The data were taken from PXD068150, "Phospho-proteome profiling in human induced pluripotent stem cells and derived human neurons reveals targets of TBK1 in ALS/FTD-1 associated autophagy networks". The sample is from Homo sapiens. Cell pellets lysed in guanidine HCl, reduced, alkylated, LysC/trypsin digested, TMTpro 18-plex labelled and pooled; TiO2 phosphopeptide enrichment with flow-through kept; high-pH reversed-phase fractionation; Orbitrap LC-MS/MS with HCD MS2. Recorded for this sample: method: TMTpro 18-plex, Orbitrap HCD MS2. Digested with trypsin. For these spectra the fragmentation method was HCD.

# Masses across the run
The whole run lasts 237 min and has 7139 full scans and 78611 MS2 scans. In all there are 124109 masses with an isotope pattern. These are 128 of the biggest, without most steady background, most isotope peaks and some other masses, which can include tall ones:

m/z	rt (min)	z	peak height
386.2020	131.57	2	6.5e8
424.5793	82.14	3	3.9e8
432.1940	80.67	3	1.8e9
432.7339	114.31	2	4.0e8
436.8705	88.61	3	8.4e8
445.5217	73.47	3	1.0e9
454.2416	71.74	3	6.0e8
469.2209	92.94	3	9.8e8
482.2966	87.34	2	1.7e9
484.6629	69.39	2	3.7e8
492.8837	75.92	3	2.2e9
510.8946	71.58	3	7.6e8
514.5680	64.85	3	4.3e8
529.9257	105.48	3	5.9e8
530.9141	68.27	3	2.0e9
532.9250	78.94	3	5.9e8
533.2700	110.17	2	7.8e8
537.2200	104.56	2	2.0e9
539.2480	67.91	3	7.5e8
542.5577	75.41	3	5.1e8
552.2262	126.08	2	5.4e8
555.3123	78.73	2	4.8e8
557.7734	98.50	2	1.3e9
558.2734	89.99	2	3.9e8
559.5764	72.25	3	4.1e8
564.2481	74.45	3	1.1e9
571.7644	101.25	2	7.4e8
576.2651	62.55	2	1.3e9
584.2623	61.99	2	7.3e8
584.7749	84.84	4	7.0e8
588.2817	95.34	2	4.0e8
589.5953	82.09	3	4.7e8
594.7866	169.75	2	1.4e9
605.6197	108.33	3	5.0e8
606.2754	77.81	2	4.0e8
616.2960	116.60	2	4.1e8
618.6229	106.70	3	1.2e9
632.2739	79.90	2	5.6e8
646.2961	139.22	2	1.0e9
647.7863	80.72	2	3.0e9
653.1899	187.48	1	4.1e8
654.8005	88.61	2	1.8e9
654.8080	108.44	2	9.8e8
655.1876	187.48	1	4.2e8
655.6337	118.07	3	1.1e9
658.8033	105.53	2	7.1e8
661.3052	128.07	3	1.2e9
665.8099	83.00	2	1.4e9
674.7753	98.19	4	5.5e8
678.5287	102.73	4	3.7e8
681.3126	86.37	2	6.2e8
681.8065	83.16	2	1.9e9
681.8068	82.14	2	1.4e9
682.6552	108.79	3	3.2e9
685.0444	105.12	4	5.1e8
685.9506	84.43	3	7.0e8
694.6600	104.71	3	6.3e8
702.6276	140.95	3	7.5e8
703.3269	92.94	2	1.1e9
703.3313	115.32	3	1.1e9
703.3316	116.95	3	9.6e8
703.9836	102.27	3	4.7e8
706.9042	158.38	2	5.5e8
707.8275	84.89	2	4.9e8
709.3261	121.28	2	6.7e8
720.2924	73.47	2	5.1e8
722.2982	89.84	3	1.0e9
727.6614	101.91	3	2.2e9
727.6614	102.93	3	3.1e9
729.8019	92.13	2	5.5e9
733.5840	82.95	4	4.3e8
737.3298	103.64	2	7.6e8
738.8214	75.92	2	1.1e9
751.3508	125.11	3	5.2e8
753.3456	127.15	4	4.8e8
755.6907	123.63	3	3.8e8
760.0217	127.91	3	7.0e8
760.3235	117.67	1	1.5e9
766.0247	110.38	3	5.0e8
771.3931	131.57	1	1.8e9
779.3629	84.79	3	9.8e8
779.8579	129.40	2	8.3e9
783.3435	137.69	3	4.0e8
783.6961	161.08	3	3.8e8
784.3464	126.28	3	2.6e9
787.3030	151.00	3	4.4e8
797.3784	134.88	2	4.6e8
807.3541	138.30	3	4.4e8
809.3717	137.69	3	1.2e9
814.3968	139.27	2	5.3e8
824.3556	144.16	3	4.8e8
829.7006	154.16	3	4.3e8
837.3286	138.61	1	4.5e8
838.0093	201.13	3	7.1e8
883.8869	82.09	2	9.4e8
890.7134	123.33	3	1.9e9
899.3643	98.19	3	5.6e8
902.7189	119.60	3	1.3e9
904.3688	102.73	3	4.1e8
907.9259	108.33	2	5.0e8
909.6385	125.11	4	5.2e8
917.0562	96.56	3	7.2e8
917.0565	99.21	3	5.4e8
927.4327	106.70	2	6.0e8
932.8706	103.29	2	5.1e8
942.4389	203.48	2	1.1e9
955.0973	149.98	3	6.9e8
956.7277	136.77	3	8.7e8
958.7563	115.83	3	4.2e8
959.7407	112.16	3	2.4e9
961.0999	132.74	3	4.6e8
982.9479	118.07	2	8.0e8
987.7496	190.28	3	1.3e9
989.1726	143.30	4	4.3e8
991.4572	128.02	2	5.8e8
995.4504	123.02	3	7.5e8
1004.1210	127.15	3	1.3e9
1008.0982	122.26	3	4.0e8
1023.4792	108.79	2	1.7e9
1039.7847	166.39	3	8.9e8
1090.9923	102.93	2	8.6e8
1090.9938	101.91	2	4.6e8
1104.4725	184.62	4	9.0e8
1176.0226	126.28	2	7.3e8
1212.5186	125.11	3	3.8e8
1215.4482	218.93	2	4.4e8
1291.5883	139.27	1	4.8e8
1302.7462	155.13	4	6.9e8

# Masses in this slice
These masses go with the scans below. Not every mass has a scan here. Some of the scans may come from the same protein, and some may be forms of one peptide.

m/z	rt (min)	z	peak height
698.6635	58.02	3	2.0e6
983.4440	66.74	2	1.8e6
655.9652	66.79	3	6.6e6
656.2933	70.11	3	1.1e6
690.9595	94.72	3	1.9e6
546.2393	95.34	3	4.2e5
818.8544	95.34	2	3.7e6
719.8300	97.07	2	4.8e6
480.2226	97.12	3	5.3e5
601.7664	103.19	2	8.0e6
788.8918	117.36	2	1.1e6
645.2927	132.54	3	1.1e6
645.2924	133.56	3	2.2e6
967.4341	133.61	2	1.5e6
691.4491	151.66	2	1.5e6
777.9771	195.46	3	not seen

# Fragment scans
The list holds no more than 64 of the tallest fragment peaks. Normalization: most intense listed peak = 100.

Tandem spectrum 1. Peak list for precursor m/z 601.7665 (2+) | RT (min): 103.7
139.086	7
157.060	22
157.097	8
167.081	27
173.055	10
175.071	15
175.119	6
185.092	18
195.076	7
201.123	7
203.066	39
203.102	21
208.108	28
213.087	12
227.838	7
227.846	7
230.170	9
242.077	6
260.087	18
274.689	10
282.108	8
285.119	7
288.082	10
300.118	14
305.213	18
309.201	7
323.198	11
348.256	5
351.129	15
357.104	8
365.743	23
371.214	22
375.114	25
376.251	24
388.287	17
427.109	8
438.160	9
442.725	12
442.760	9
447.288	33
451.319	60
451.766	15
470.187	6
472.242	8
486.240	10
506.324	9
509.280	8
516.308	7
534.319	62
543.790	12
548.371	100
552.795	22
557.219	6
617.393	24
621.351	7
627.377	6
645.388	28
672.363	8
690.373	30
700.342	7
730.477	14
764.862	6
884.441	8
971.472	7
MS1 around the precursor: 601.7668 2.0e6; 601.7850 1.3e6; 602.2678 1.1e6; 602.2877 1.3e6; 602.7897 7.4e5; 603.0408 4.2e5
Potential peptides: {"[TMTpro]-AASSS[Phospho]PDSP": "highly likely", "[TMTpro]-AASSSPDS[Phospho]P": "less likely"}
Protein: Protein FAM133B (FAM133B, Q5BKY9)
Fragment assignments, assuming the first: 203.102 [y2 +SP], 376.251 [b1 +[TMTpro]-A], 447.288 [b2 +A], 534.319 [b3 +S], 621.351 [b4 +S], 185.092 [y2-18], 300.118 [y3-18], 516.308 [b3-18], 690.373 [b5-98], 348.256 [a1], 506.324 [a3], 305.213 [intact tag]

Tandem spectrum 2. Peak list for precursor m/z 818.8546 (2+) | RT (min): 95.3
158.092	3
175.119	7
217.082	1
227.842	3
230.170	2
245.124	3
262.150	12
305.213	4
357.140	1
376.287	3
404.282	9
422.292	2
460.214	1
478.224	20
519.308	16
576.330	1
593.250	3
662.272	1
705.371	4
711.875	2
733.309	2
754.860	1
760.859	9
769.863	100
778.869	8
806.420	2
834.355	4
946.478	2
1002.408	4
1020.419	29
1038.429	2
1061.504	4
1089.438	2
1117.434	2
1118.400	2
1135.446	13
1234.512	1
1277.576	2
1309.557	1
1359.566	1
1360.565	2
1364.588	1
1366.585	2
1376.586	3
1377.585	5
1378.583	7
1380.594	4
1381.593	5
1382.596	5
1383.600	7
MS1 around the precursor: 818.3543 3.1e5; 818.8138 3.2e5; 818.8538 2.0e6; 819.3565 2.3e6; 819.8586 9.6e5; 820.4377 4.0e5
Potential peptides: {"[TMTpro]-VDGETAS[Phospho]DSESR": "almost certain"}
Protein: Phosphatidate cytidylyltransferase 2 (CDS2, O95674)
Fragment assignments: 175.119 [y1 +R], 262.150 [y2 +S], 478.224 [y4 +SE], 593.250 [y5 +D], 1118.400 [y10], 404.282 [b1 +[TMTpro]-V], 519.308 [b2 +D], 576.330 [b3 +G], 705.371 [b4 +E], 806.420 [b5 +T], 158.092 [y1-17], 245.124 [y2-17], 460.214 [y4-18], 662.272 [y6-98], 733.309 [y7-98], 834.355 [y8-98], 1020.419 [y10-98], 1135.446 [y11-98], 946.478 [b7-98], 1061.504 [b8-98], 1277.576 [b10-98], 376.287 [a1], 769.863 [parent-98^2], 217.082 [int(SE)], 305.213 [intact tag]

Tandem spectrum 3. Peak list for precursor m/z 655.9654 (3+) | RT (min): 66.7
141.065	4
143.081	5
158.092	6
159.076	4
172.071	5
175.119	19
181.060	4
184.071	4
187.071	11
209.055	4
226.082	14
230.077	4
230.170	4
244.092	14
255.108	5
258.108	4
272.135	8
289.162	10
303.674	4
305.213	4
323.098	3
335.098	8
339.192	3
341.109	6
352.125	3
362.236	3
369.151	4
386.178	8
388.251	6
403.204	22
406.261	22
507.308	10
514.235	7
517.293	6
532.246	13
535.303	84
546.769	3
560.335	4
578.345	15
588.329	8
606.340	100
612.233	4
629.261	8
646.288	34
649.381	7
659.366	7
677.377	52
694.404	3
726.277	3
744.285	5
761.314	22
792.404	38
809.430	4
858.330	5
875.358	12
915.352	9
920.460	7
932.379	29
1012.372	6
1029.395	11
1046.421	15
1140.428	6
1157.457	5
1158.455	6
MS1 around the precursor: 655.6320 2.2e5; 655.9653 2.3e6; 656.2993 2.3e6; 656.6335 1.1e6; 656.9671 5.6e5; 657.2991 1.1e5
Potential peptides: {"[TMTpro]-TEAADQNGNDNENNR": "almost certain"}
Protein: A-kinase anchor protein 7 isoforms alpha and beta (AKAP7, O43687)
Fragment assignments: 175.119 [y1 +R], 289.162 [y2 +N], 403.204 [y3 +N], 532.246 [y4 +E], 646.288 [y5 +N], 761.314 [y6 +D], 875.358 [y7 +N], 932.379 [y8 +G], 1046.421 [y9 +N], 406.261 [b1 +[TMTpro]-T], 535.303 [b2 +E], 606.340 [b3 +A], 677.377 [b4 +A], 792.404 [b5 +D], 920.460 [b6 +Q], 158.092 [y1-17], 272.135 [y2-17], 386.178 [y3-17], 514.235 [y4-18], 629.261 [y5-17], 744.285 [y6-17], 858.330 [y7-17], 915.352 [y8-17], 1029.395 [y9-17], 1157.457 [y10-17], 517.293 [b2-18], 588.329 [b3-18], 659.366 [b4-18], 507.308 [a2], 578.345 [a3], 649.381 [a4], 143.081 [int(AA)], 159.076 [int(AD-28)], 172.071 [int(NG)], 187.071 [int(AD)], 230.077 [int(ND)], 244.092 [int(DQ)], 258.108 [int(AAD)], 305.213 [intact tag], 1158.455 [y10-17 isotope]

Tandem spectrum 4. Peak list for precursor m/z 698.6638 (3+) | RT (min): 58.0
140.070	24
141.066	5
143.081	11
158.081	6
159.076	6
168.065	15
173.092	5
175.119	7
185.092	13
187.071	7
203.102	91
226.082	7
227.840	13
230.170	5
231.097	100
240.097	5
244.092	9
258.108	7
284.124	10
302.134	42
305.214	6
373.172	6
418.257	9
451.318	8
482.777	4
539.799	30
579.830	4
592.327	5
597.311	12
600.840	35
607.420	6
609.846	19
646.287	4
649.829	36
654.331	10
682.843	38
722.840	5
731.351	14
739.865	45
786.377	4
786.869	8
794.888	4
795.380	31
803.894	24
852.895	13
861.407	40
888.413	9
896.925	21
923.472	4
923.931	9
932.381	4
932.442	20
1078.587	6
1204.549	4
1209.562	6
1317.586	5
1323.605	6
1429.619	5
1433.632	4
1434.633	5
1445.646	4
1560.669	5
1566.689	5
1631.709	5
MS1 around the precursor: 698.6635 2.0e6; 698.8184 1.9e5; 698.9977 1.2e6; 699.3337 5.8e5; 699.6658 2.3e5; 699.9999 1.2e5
Potential peptides: {"TEAADQNGNDNENNRK[TMTpro]": "almost certain"}
Protein: A-kinase anchor protein 7 isoforms alpha and beta (AKAP7, O43687)
Fragment assignments: 451.318 [y1 +K[TMTpro]], 607.420 [y2 +R], 418.257 [y4^2 +NN], 482.777 [y5^2 +E], 1078.587 [y6 +N], 539.799 [y6^2], 597.311 [y7^2 +D], 654.331 [y8^2 +N], 682.843 [y9^2 +G], 739.865 [y10^2 +N], 803.894 [y11^2 +Q], 861.407 [y12^2 +D], 896.925 [y13^2 +A], 932.442 [y14^2 +A], 231.097 [b2 +TE], 302.134 [b3 +A], 373.172 [b4 +A], 731.351 [y10-17^2], 794.888 [y11-18^2], 795.380 [y11-17^2], 852.895 [y12-17^2], 888.413 [y13-17^2], 923.931 [y14-17^2], 284.124 [b3-18], 203.102 [a2], 143.081 [int(AA)], 159.076 [int(AD-28)], 187.071 [int(AD)], 244.092 [int(DQ)], 258.108 [int(AAD)], 305.214 [intact tag]

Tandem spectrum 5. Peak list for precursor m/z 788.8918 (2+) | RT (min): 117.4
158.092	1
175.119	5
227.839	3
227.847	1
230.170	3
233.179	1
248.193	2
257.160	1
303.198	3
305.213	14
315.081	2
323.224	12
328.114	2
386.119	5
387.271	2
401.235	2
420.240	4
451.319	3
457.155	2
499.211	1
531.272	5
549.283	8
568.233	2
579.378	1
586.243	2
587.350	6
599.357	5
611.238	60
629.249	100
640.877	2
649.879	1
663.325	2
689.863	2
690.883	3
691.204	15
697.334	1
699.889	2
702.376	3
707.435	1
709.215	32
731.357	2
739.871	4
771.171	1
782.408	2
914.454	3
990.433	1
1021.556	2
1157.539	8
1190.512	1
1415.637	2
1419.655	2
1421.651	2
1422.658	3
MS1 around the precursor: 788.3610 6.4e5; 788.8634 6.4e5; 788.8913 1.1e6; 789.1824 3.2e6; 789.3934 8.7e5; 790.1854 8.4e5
Potential peptides: {"[TMTpro]-N[Deamidated]GGEPDDAELVR": "highly likely"}
Protein: A-kinase anchor protein 7 isoforms alpha and beta (AKAP7, O43687)
Fragment assignments: 175.119 [y1 +R], 387.271 [y3 +LV], 587.350 [y5 +AE], 702.376 [y6 +D], 914.454 [y8 +PD], 1157.539 [y11 +GGE], 420.240 [b1 +[TMTpro]-N[Deamidated]], 663.325 [b4 +GGE], 990.433 [b7 +PDD], 1190.512 [b9 +AE], 158.092 [y1-17], 257.160 [y2-17], 305.213 [intact tag]

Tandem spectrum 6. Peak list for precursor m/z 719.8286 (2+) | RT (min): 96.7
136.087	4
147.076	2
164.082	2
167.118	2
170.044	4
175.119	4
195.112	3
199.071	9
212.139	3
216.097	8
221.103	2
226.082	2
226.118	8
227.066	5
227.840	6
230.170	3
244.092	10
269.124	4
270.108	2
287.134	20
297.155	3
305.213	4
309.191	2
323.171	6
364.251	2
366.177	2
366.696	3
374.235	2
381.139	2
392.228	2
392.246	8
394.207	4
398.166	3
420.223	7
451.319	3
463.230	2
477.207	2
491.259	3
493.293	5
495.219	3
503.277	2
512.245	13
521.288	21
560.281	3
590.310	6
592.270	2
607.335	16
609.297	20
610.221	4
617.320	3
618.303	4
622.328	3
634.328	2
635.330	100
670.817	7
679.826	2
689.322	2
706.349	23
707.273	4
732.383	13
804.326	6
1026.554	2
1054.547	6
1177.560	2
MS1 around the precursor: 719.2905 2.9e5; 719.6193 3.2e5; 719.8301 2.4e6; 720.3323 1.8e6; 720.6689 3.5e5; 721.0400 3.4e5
Potential peptides: {"[TMTpro]-SENPPPQAS[Phospho]Q": "almost certain"}
Protein: LIM domain-binding protein 2 (LDB2, O43679)
Fragment assignments: 147.076 [y1 +Q], 610.221 [y5], 707.273 [y6 +P], 804.326 [y7 +P], 392.246 [b1 +[TMTpro]-S], 521.288 [b2 +E], 635.330 [b3 +N], 732.383 [b4 +P], 1054.547 [b7 +PPQ], 216.097 [y2-98], 287.134 [y3-98], 512.245 [y5-98], 609.297 [y6-98], 706.349 [y7-98], 503.277 [b2-18], 617.320 [b3-18], 618.303 [b3-17], 364.251 [a1], 493.293 [a2], 607.335 [a3], 1026.554 [a7], 167.118 [int(PP-28)], 195.112 [int(PP)], 226.082 [int(EN-18)], 226.118 [int(PQ)], 244.092 [int(EN)], 297.155 [int(PQA)], 323.171 [int(PPQ)], 394.207 [int(PPQA)], 420.223 [int(PPPQ)], 491.259 [int(PPPQA)], 305.213 [intact tag]

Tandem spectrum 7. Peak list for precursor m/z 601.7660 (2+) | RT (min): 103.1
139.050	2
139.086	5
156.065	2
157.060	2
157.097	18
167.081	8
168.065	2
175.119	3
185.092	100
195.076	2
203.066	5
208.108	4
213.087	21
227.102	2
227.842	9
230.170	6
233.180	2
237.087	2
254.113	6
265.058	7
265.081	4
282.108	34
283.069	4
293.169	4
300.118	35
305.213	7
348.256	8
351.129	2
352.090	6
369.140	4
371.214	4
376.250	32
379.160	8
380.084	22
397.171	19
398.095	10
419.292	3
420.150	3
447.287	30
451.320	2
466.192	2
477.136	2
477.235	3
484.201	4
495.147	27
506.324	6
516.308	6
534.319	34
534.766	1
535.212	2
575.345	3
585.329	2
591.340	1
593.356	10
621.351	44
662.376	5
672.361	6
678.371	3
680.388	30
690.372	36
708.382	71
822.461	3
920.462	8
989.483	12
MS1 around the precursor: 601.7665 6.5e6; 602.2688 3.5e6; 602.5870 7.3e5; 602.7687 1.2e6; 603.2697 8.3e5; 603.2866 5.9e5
Same precursor as scan 1. A modification may sit on another residue here, which would move the fragments between the two sites. The peaks in common include scan 1's b1, b2, b3 and b4.
Potential peptides: {"[TMTpro]-AASSSPDS[Phospho]P": "almost certain"}
Protein: Protein FAM133B (FAM133B, Q5BKY9)
Fragment assignments: 283.069 [y2 +S[Phospho]P], 398.095 [y3 +D], 495.147 [y4 +P], 376.250 [b1 +[TMTpro]-A], 447.287 [b2 +A], 534.319 [b3 +S], 621.351 [b4 +S], 708.382 [b5 +S], 920.462 [b7 +PD], 185.092 [y2-98], 265.058 [y2-18], 300.118 [y3-98], 380.084 [y3-18], 397.171 [y4-98], 477.136 [y4-18], 484.201 [y5-98], 516.308 [b3-18], 690.372 [b5-18], 989.483 [b8-98], 348.256 [a1], 419.292 [a2], 506.324 [a3], 593.356 [a4], 680.388 [a5], 213.087 [int(PD)], 305.213 [intact tag]

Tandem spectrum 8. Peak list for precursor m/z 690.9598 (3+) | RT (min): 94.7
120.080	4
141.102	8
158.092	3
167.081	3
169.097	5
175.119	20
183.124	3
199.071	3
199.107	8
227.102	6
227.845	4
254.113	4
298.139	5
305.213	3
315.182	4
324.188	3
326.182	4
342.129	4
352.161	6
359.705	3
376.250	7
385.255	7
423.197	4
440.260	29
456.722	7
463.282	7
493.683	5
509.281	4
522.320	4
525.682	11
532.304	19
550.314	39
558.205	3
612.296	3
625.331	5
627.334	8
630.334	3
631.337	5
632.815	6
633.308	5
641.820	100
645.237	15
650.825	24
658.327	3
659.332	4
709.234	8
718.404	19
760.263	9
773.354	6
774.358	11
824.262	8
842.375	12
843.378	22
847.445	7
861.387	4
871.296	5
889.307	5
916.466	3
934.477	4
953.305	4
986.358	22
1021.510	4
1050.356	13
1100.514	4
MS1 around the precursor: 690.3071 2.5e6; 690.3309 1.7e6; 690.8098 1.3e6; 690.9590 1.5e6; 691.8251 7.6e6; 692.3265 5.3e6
Potential peptides: {"[TMTpro]-ASSPAESSPEDSGY[Phospho]M[Oxidation]R": "highly likely"}
Protein: Insulin receptor substrate 2 (IRS2, Q9Y4H2)
Fragment assignments: 175.119 [y1 +R], 709.234 [y5], 824.262 [y6 +D], 953.305 [y7 +E], 1050.356 [y8 +P], 525.682 [y8^2], 376.250 [b1 +[TMTpro]-A], 463.282 [b2 +S], 550.314 [b3 +S], 718.404 [b5 +PA], 847.445 [b6 +E], 934.477 [b7 +S], 1021.510 [b8 +S], 158.092 [y1-17], 558.205 [y4-64], 645.237 [y5-64], 760.263 [y6-64], 889.307 [y7-64], 986.358 [y8-64], 493.683 [y8-64^2], 532.304 [b3-18], 916.466 [b7-18], 522.320 [a3], 298.139 [int(PAE)], 342.129 [int(PED)], 305.213 [intact tag]

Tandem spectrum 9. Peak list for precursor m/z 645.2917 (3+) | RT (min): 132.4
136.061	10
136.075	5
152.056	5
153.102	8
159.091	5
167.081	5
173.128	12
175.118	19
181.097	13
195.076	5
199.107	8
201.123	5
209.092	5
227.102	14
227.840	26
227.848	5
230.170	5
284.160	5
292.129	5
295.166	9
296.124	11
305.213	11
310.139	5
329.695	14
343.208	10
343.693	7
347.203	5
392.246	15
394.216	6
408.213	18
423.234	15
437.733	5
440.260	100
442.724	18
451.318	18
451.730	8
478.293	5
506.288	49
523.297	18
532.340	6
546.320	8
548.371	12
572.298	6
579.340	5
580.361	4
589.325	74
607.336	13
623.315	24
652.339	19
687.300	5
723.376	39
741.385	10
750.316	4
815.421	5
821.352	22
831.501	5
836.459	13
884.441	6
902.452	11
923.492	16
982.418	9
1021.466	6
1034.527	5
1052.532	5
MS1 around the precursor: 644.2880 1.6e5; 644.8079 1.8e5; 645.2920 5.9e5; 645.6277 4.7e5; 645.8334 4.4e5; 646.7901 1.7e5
Potential peptides: {"[TMTpro]-SNT[Phospho]PESIAET[Phospho]PPAR": "almost certain"}
Protein: Insulin receptor substrate 2 (IRS2, Q9Y4H2)
Fragment assignments: 175.118 [y1 +R], 343.208 [y3 +PA], 440.260 [y4 +P], 750.316 [y6 +ET[Phospho]], 821.352 [y7 +A], 1021.466 [y9 +SI], 392.246 [b1 +[TMTpro]-S], 506.288 [b2 +N], 687.300 [b3 +T[Phospho]], 423.234 [y4-17], 523.297 [y5-98], 652.339 [y6-98], 723.376 [y7-98], 836.459 [y8-98], 923.492 [y9-98], 1052.532 [y10-98], 589.325 [b3-98], 815.421 [b5-98], 902.452 [b6-98], 982.418 [b6-18], 478.293 [a2], 173.128 [int(SI-28)], 199.107 [int(PE-28)], 201.123 [int(SI)], 209.092 [int(PE-18)], 227.102 [int(PE)], 305.213 [intact tag]

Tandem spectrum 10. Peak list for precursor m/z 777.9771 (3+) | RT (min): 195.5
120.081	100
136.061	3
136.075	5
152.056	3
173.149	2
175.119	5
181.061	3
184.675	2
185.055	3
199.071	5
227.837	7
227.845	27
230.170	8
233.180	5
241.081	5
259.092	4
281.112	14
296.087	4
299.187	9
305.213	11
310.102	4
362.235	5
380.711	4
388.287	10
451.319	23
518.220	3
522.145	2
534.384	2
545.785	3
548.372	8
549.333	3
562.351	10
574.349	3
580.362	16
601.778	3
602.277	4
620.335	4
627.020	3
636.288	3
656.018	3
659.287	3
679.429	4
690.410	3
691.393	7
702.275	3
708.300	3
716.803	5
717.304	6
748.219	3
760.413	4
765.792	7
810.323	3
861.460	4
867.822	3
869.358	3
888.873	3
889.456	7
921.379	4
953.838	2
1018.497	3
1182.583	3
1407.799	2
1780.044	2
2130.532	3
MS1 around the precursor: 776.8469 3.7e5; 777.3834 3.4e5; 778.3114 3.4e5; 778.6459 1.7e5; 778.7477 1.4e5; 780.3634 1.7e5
Potential peptides: no reliable match

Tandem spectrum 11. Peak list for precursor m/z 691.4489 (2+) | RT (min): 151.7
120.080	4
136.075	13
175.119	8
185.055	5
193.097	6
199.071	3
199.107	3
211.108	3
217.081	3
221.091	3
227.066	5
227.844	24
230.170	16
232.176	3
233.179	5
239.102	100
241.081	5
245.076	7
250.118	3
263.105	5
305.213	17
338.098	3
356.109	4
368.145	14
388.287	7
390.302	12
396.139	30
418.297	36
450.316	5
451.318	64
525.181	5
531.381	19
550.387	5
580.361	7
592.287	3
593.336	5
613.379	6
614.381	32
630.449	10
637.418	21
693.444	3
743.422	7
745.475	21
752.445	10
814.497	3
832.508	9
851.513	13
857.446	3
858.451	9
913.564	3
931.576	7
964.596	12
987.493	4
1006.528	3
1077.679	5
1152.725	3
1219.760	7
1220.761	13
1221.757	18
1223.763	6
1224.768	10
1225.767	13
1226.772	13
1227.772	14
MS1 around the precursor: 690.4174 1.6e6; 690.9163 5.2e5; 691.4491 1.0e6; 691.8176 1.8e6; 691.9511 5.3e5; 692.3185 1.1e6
Potential peptides: {"[TMTpro]-LIVDSVK[TMTpro]": "almost certain"}
Protein: Double-strand-break repair protein rad21 homolog (RAD21, O60216)
Fragment assignments: 451.318 [y1 +K[TMTpro]], 550.387 [y2 +V], 637.418 [y3 +S], 752.445 [y4 +D], 851.513 [y5 +V], 964.596 [y6 +I], 418.297 [b1 +[TMTpro]-L], 531.381 [b2 +I], 630.449 [b3 +V], 745.475 [b4 +D], 832.508 [b5 +S], 931.576 [b6 +V], 814.497 [b5-18], 913.564 [b6-18], 390.302 [a1], 305.213 [intact tag]

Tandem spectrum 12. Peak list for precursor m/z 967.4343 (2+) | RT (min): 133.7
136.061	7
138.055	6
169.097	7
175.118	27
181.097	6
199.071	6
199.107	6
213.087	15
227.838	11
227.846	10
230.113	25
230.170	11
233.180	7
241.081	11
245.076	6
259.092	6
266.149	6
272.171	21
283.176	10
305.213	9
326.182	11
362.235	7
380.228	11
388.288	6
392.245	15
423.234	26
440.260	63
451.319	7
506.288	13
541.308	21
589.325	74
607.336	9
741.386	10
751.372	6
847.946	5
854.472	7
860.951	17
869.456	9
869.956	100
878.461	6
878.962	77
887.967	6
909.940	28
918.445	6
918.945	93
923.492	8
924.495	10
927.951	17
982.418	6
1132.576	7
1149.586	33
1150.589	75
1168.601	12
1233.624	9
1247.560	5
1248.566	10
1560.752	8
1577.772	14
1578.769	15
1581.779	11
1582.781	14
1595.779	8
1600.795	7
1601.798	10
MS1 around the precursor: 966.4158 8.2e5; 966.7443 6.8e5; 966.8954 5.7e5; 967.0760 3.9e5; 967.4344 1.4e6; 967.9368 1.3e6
Same neutral mass as scan 9, in a different charge state. A modification may sit on another residue here, which would move the fragments between the two sites. Shared peaks include that scan's b1, b2, y1 and y4.
Potential peptides: {"[TMTpro]-SNT[Phospho]PES[Phospho]IAETPPAR": "almost certain"}
Protein: Insulin receptor substrate 2 (IRS2, Q9Y4H2)
Fragment assignments: 175.118 [y1 +R], 440.260 [y4 +PPA], 541.308 [y5 +T], 741.386 [y7 +AE], 854.472 [y8 +I], 1247.560 [y11 +PES[Phospho]], 392.245 [b1 +[TMTpro]-S], 506.288 [b2 +N], 326.182 [y3-17], 423.234 [y4-17], 923.492 [y9-98], 1149.586 [y11-98], 589.325 [b3-98], 982.418 [b6-98], 918.445 [parent-98^2], 266.149 [int(PPA)], 305.213 [intact tag]

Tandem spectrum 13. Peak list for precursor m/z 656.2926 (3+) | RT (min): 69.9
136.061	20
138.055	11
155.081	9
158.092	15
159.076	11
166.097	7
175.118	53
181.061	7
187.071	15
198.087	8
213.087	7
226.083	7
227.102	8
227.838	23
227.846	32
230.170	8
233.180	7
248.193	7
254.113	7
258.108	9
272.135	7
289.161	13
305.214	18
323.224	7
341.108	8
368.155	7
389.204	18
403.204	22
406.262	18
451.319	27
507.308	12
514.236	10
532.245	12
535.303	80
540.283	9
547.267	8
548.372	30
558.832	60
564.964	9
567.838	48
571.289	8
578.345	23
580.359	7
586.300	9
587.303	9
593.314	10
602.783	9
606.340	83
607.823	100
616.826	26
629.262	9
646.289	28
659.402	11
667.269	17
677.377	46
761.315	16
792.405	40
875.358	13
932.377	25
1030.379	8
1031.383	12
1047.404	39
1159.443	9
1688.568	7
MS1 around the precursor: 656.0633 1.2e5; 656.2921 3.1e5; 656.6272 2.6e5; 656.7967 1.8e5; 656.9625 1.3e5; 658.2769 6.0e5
Compared with scan 3, this peptide measures about 0.98 Da heavier. The peaks in common include that scan's y1, y2, y3, y4, y5, y6, y7 and y8. Shifted by that mass: scan 3's y9 to 1047.404.
Potential peptides: {"[TMTpro]-TEAADQN[Deamidated]GNDNENNR": "highly likely"}
Protein: A-kinase anchor protein 7 isoforms alpha and beta (AKAP7, O43687)
Fragment assignments: 175.118 [y1 +R], 289.161 [y2 +N], 403.204 [y3 +N], 532.245 [y4 +E], 646.289 [y5 +N], 761.315 [y6 +D], 875.358 [y7 +N], 932.377 [y8 +G], 1047.404 [y9 +N[Deamidated]], 406.262 [b1 +[TMTpro]-T], 535.303 [b2 +E], 606.340 [b3 +A], 677.377 [b4 +A], 792.405 [b5 +D], 158.092 [y1-17], 272.135 [y2-17], 514.236 [y4-18], 629.262 [y5-17], 1030.379 [y9-17], 507.308 [a2], 578.345 [a3], 159.076 [int(AD-28)], 187.071 [int(AD)], 258.108 [int(AAD)], 305.214 [intact tag]

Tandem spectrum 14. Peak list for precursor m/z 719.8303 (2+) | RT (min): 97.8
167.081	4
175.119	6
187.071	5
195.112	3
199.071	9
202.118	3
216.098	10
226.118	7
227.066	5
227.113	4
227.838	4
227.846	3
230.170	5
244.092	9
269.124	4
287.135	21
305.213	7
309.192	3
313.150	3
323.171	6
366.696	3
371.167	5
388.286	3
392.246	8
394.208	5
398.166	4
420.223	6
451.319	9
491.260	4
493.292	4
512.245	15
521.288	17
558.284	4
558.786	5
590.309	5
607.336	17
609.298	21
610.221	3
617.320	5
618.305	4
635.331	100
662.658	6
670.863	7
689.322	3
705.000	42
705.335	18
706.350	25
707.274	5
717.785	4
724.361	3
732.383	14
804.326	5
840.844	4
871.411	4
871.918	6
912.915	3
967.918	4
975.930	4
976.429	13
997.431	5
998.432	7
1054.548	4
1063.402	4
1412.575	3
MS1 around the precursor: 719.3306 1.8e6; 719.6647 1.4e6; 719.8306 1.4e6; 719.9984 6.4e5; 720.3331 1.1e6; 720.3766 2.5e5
Same precursor as scan 6. Shared peaks include that scan's b1, b2, b3, b4, b7, y5, y6 and y7.
Potential peptides: {"[TMTpro]-SENPPPQAS[Phospho]Q": "almost certain"}
Protein: LIM domain-binding protein 2 (LDB2, O43679)
Fragment assignments: 610.221 [y5], 707.274 [y6 +P], 804.326 [y7 +P], 392.246 [b1 +[TMTpro]-S], 521.288 [b2 +E], 635.331 [b3 +N], 732.383 [b4 +P], 1054.548 [b7 +PPQ], 216.098 [y2-98], 287.135 [y3-98], 512.245 [y5-98], 609.298 [y6-98], 706.350 [y7-98], 617.320 [b3-18], 618.305 [b3-17], 493.292 [a2], 607.336 [a3], 195.112 [int(PP)], 226.118 [int(PQ)], 244.092 [int(EN)], 323.171 [int(PPQ)], 394.208 [int(PPQA)], 420.223 [int(PPPQ)], 491.260 [int(PPPQA)], 305.213 [intact tag]

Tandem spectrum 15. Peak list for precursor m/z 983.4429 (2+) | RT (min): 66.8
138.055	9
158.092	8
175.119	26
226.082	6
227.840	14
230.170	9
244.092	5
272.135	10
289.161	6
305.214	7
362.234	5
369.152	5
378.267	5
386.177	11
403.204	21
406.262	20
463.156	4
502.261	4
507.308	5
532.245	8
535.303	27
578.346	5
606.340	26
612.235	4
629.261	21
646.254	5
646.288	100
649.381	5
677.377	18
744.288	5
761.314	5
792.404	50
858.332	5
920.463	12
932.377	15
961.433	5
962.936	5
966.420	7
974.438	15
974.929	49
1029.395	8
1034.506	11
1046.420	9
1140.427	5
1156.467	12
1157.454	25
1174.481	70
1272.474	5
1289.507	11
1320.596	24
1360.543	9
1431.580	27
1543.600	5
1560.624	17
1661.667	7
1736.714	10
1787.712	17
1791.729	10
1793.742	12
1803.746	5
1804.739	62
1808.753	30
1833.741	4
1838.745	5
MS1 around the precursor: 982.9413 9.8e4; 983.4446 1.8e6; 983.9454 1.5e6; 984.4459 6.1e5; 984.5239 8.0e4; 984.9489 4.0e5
The same neutral mass as scan 3, in a different charge state and at about the same time. Recurring here: that scan's y1, y2, y3, y4, y5, y6, y8 and y9.
Potential peptides: {"[TMTpro]-TEAADQNGNDNENNR": "almost certain"}
Protein: A-kinase anchor protein 7 isoforms alpha and beta (AKAP7, O43687)
Fragment assignments: 175.119 [y1 +R], 289.161 [y2 +N], 403.204 [y3 +N], 532.245 [y4 +E], 646.288 [y5 +N], 761.314 [y6 +D], 932.377 [y8 +GN], 1046.420 [y9 +N], 1174.481 [y10 +Q], 1289.507 [y11 +D], 1360.543 [y12 +A], 1431.580 [y13 +A], 1560.624 [y14 +E], 406.262 [b1 +[TMTpro]-T], 535.303 [b2 +E], 606.340 [b3 +A], 677.377 [b4 +A], 792.404 [b5 +D], 920.463 [b6 +Q], 1034.506 [b7 +N], 1320.596 [b10 +GND], 158.092 [y1-17], 272.135 [y2-17], 386.177 [y3-17], 629.261 [y5-17], 744.288 [y6-17], 858.332 [y7-17], 1029.395 [y9-17], 1156.467 [y10-18], 1157.454 [y10-17], 1272.474 [y11-17], 1543.600 [y14-17], 378.267 [a1], 507.308 [a2], 578.346 [a3], 649.381 [a4], 974.438 [parent-18^2], 974.929 [parent-17^2], 244.092 [int(DQ)], 305.214 [intact tag]

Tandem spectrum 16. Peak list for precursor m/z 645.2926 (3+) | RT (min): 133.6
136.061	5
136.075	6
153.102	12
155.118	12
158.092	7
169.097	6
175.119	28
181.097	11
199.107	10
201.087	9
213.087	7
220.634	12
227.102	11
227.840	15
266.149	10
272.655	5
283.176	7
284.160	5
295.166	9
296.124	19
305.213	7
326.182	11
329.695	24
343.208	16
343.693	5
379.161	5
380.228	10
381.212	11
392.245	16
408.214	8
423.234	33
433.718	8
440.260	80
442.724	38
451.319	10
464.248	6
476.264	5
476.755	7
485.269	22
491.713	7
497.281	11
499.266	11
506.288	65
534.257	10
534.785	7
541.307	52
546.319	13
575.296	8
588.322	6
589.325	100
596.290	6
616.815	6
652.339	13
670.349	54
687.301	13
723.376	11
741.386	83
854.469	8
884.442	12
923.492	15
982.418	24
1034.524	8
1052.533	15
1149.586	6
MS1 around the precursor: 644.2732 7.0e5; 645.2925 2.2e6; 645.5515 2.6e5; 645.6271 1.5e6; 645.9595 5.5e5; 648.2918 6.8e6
Same neutral mass as scan 12, in a different charge state and at about the same time. Shared peaks include that scan's b1, b2, y1, y4, y5, y7 and y8.
Potential peptides: {"[TMTpro]-SNT[Phospho]PES[Phospho]IAETPPAR": "almost certain"}
Protein: Insulin receptor substrate 2 (IRS2, Q9Y4H2)
Fragment assignments: 175.119 [y1 +R], 343.208 [y3 +PA], 440.260 [y4 +P], 220.634 [y4^2], 541.307 [y5 +T], 670.349 [y6 +E], 741.386 [y7 +A], 854.469 [y8 +I], 392.245 [b1 +[TMTpro]-S], 506.288 [b2 +N], 687.301 [b3 +T[Phospho]], 158.092 [y1-17], 326.182 [y3-17], 423.234 [y4-17], 652.339 [y6-18], 723.376 [y7-18], 923.492 [y9-98], 1052.533 [y10-98], 1149.586 [y11-98], 575.296 [y11-98^2], 589.325 [b3-98], 982.418 [b6-98], 169.097 [int(PA)], 181.097 [int(TP-18)], 199.107 [int(TP)], 201.087 [int(AE)], 227.102 [int(PE)], 266.149 [int(PPA)], 305.213 [intact tag]

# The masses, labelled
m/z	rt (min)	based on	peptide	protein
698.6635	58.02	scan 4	TEAADQNGNDNENNRK[TMTpro]	AKAP7
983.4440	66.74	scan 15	[TMTpro]-TEAADQNGNDNENNR	AKAP7
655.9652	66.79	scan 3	[TMTpro]-TEAADQNGNDNENNR	AKAP7
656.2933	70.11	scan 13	[TMTpro]-TEAADQN[Deamidated]GNDNENNR	AKAP7
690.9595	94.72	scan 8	[TMTpro]-ASSPAESSPEDSGY[Phospho]M[Oxidation]R	IRS2
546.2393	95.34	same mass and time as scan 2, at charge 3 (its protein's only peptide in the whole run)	[TMTpro]-VDGETAS[Phospho]DSESR	CDS2 (rests on one peptide)
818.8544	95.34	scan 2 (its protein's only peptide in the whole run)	[TMTpro]-VDGETAS[Phospho]DSESR	CDS2 (rests on one peptide)
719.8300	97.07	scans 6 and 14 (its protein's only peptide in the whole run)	[TMTpro]-SENPPPQAS[Phospho]Q	LDB2 (rests on one peptide)
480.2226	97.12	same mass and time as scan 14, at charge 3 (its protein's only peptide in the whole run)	[TMTpro]-SENPPPQAS[Phospho]Q	LDB2 (rests on one peptide)
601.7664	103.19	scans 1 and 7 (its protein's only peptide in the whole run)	[TMTpro]-AASSSPDS[Phospho]P	FAM133B (rests on one peptide)
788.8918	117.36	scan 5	[TMTpro]-N[Deamidated]GGEPDDAELVR	AKAP7
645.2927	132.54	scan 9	[TMTpro]-SNT[Phospho]PESIAET[Phospho]PPAR	IRS2
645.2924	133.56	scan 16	[TMTpro]-SNT[Phospho]PES[Phospho]IAETPPAR	IRS2
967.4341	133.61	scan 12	[TMTpro]-SNT[Phospho]PES[Phospho]IAETPPAR	IRS2
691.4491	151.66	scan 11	[TMTpro]-LIVDSVK[TMTpro]	RAD21
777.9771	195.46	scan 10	unknown	-

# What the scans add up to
- Scans 3, 4, 5, 13 and 15: 3 peptides of A-kinase anchor protein 7 isoforms alpha and beta (AKAP7, O43687). These scans cover residues 43-54 and 89-104 of its 104 residues.
- Scans 8, 9, 12 and 16: 2 peptides of Insulin receptor substrate 2 (IRS2, Q9Y4H2). These scans cover residues 518-531 and 729-744 of its 1338 residues.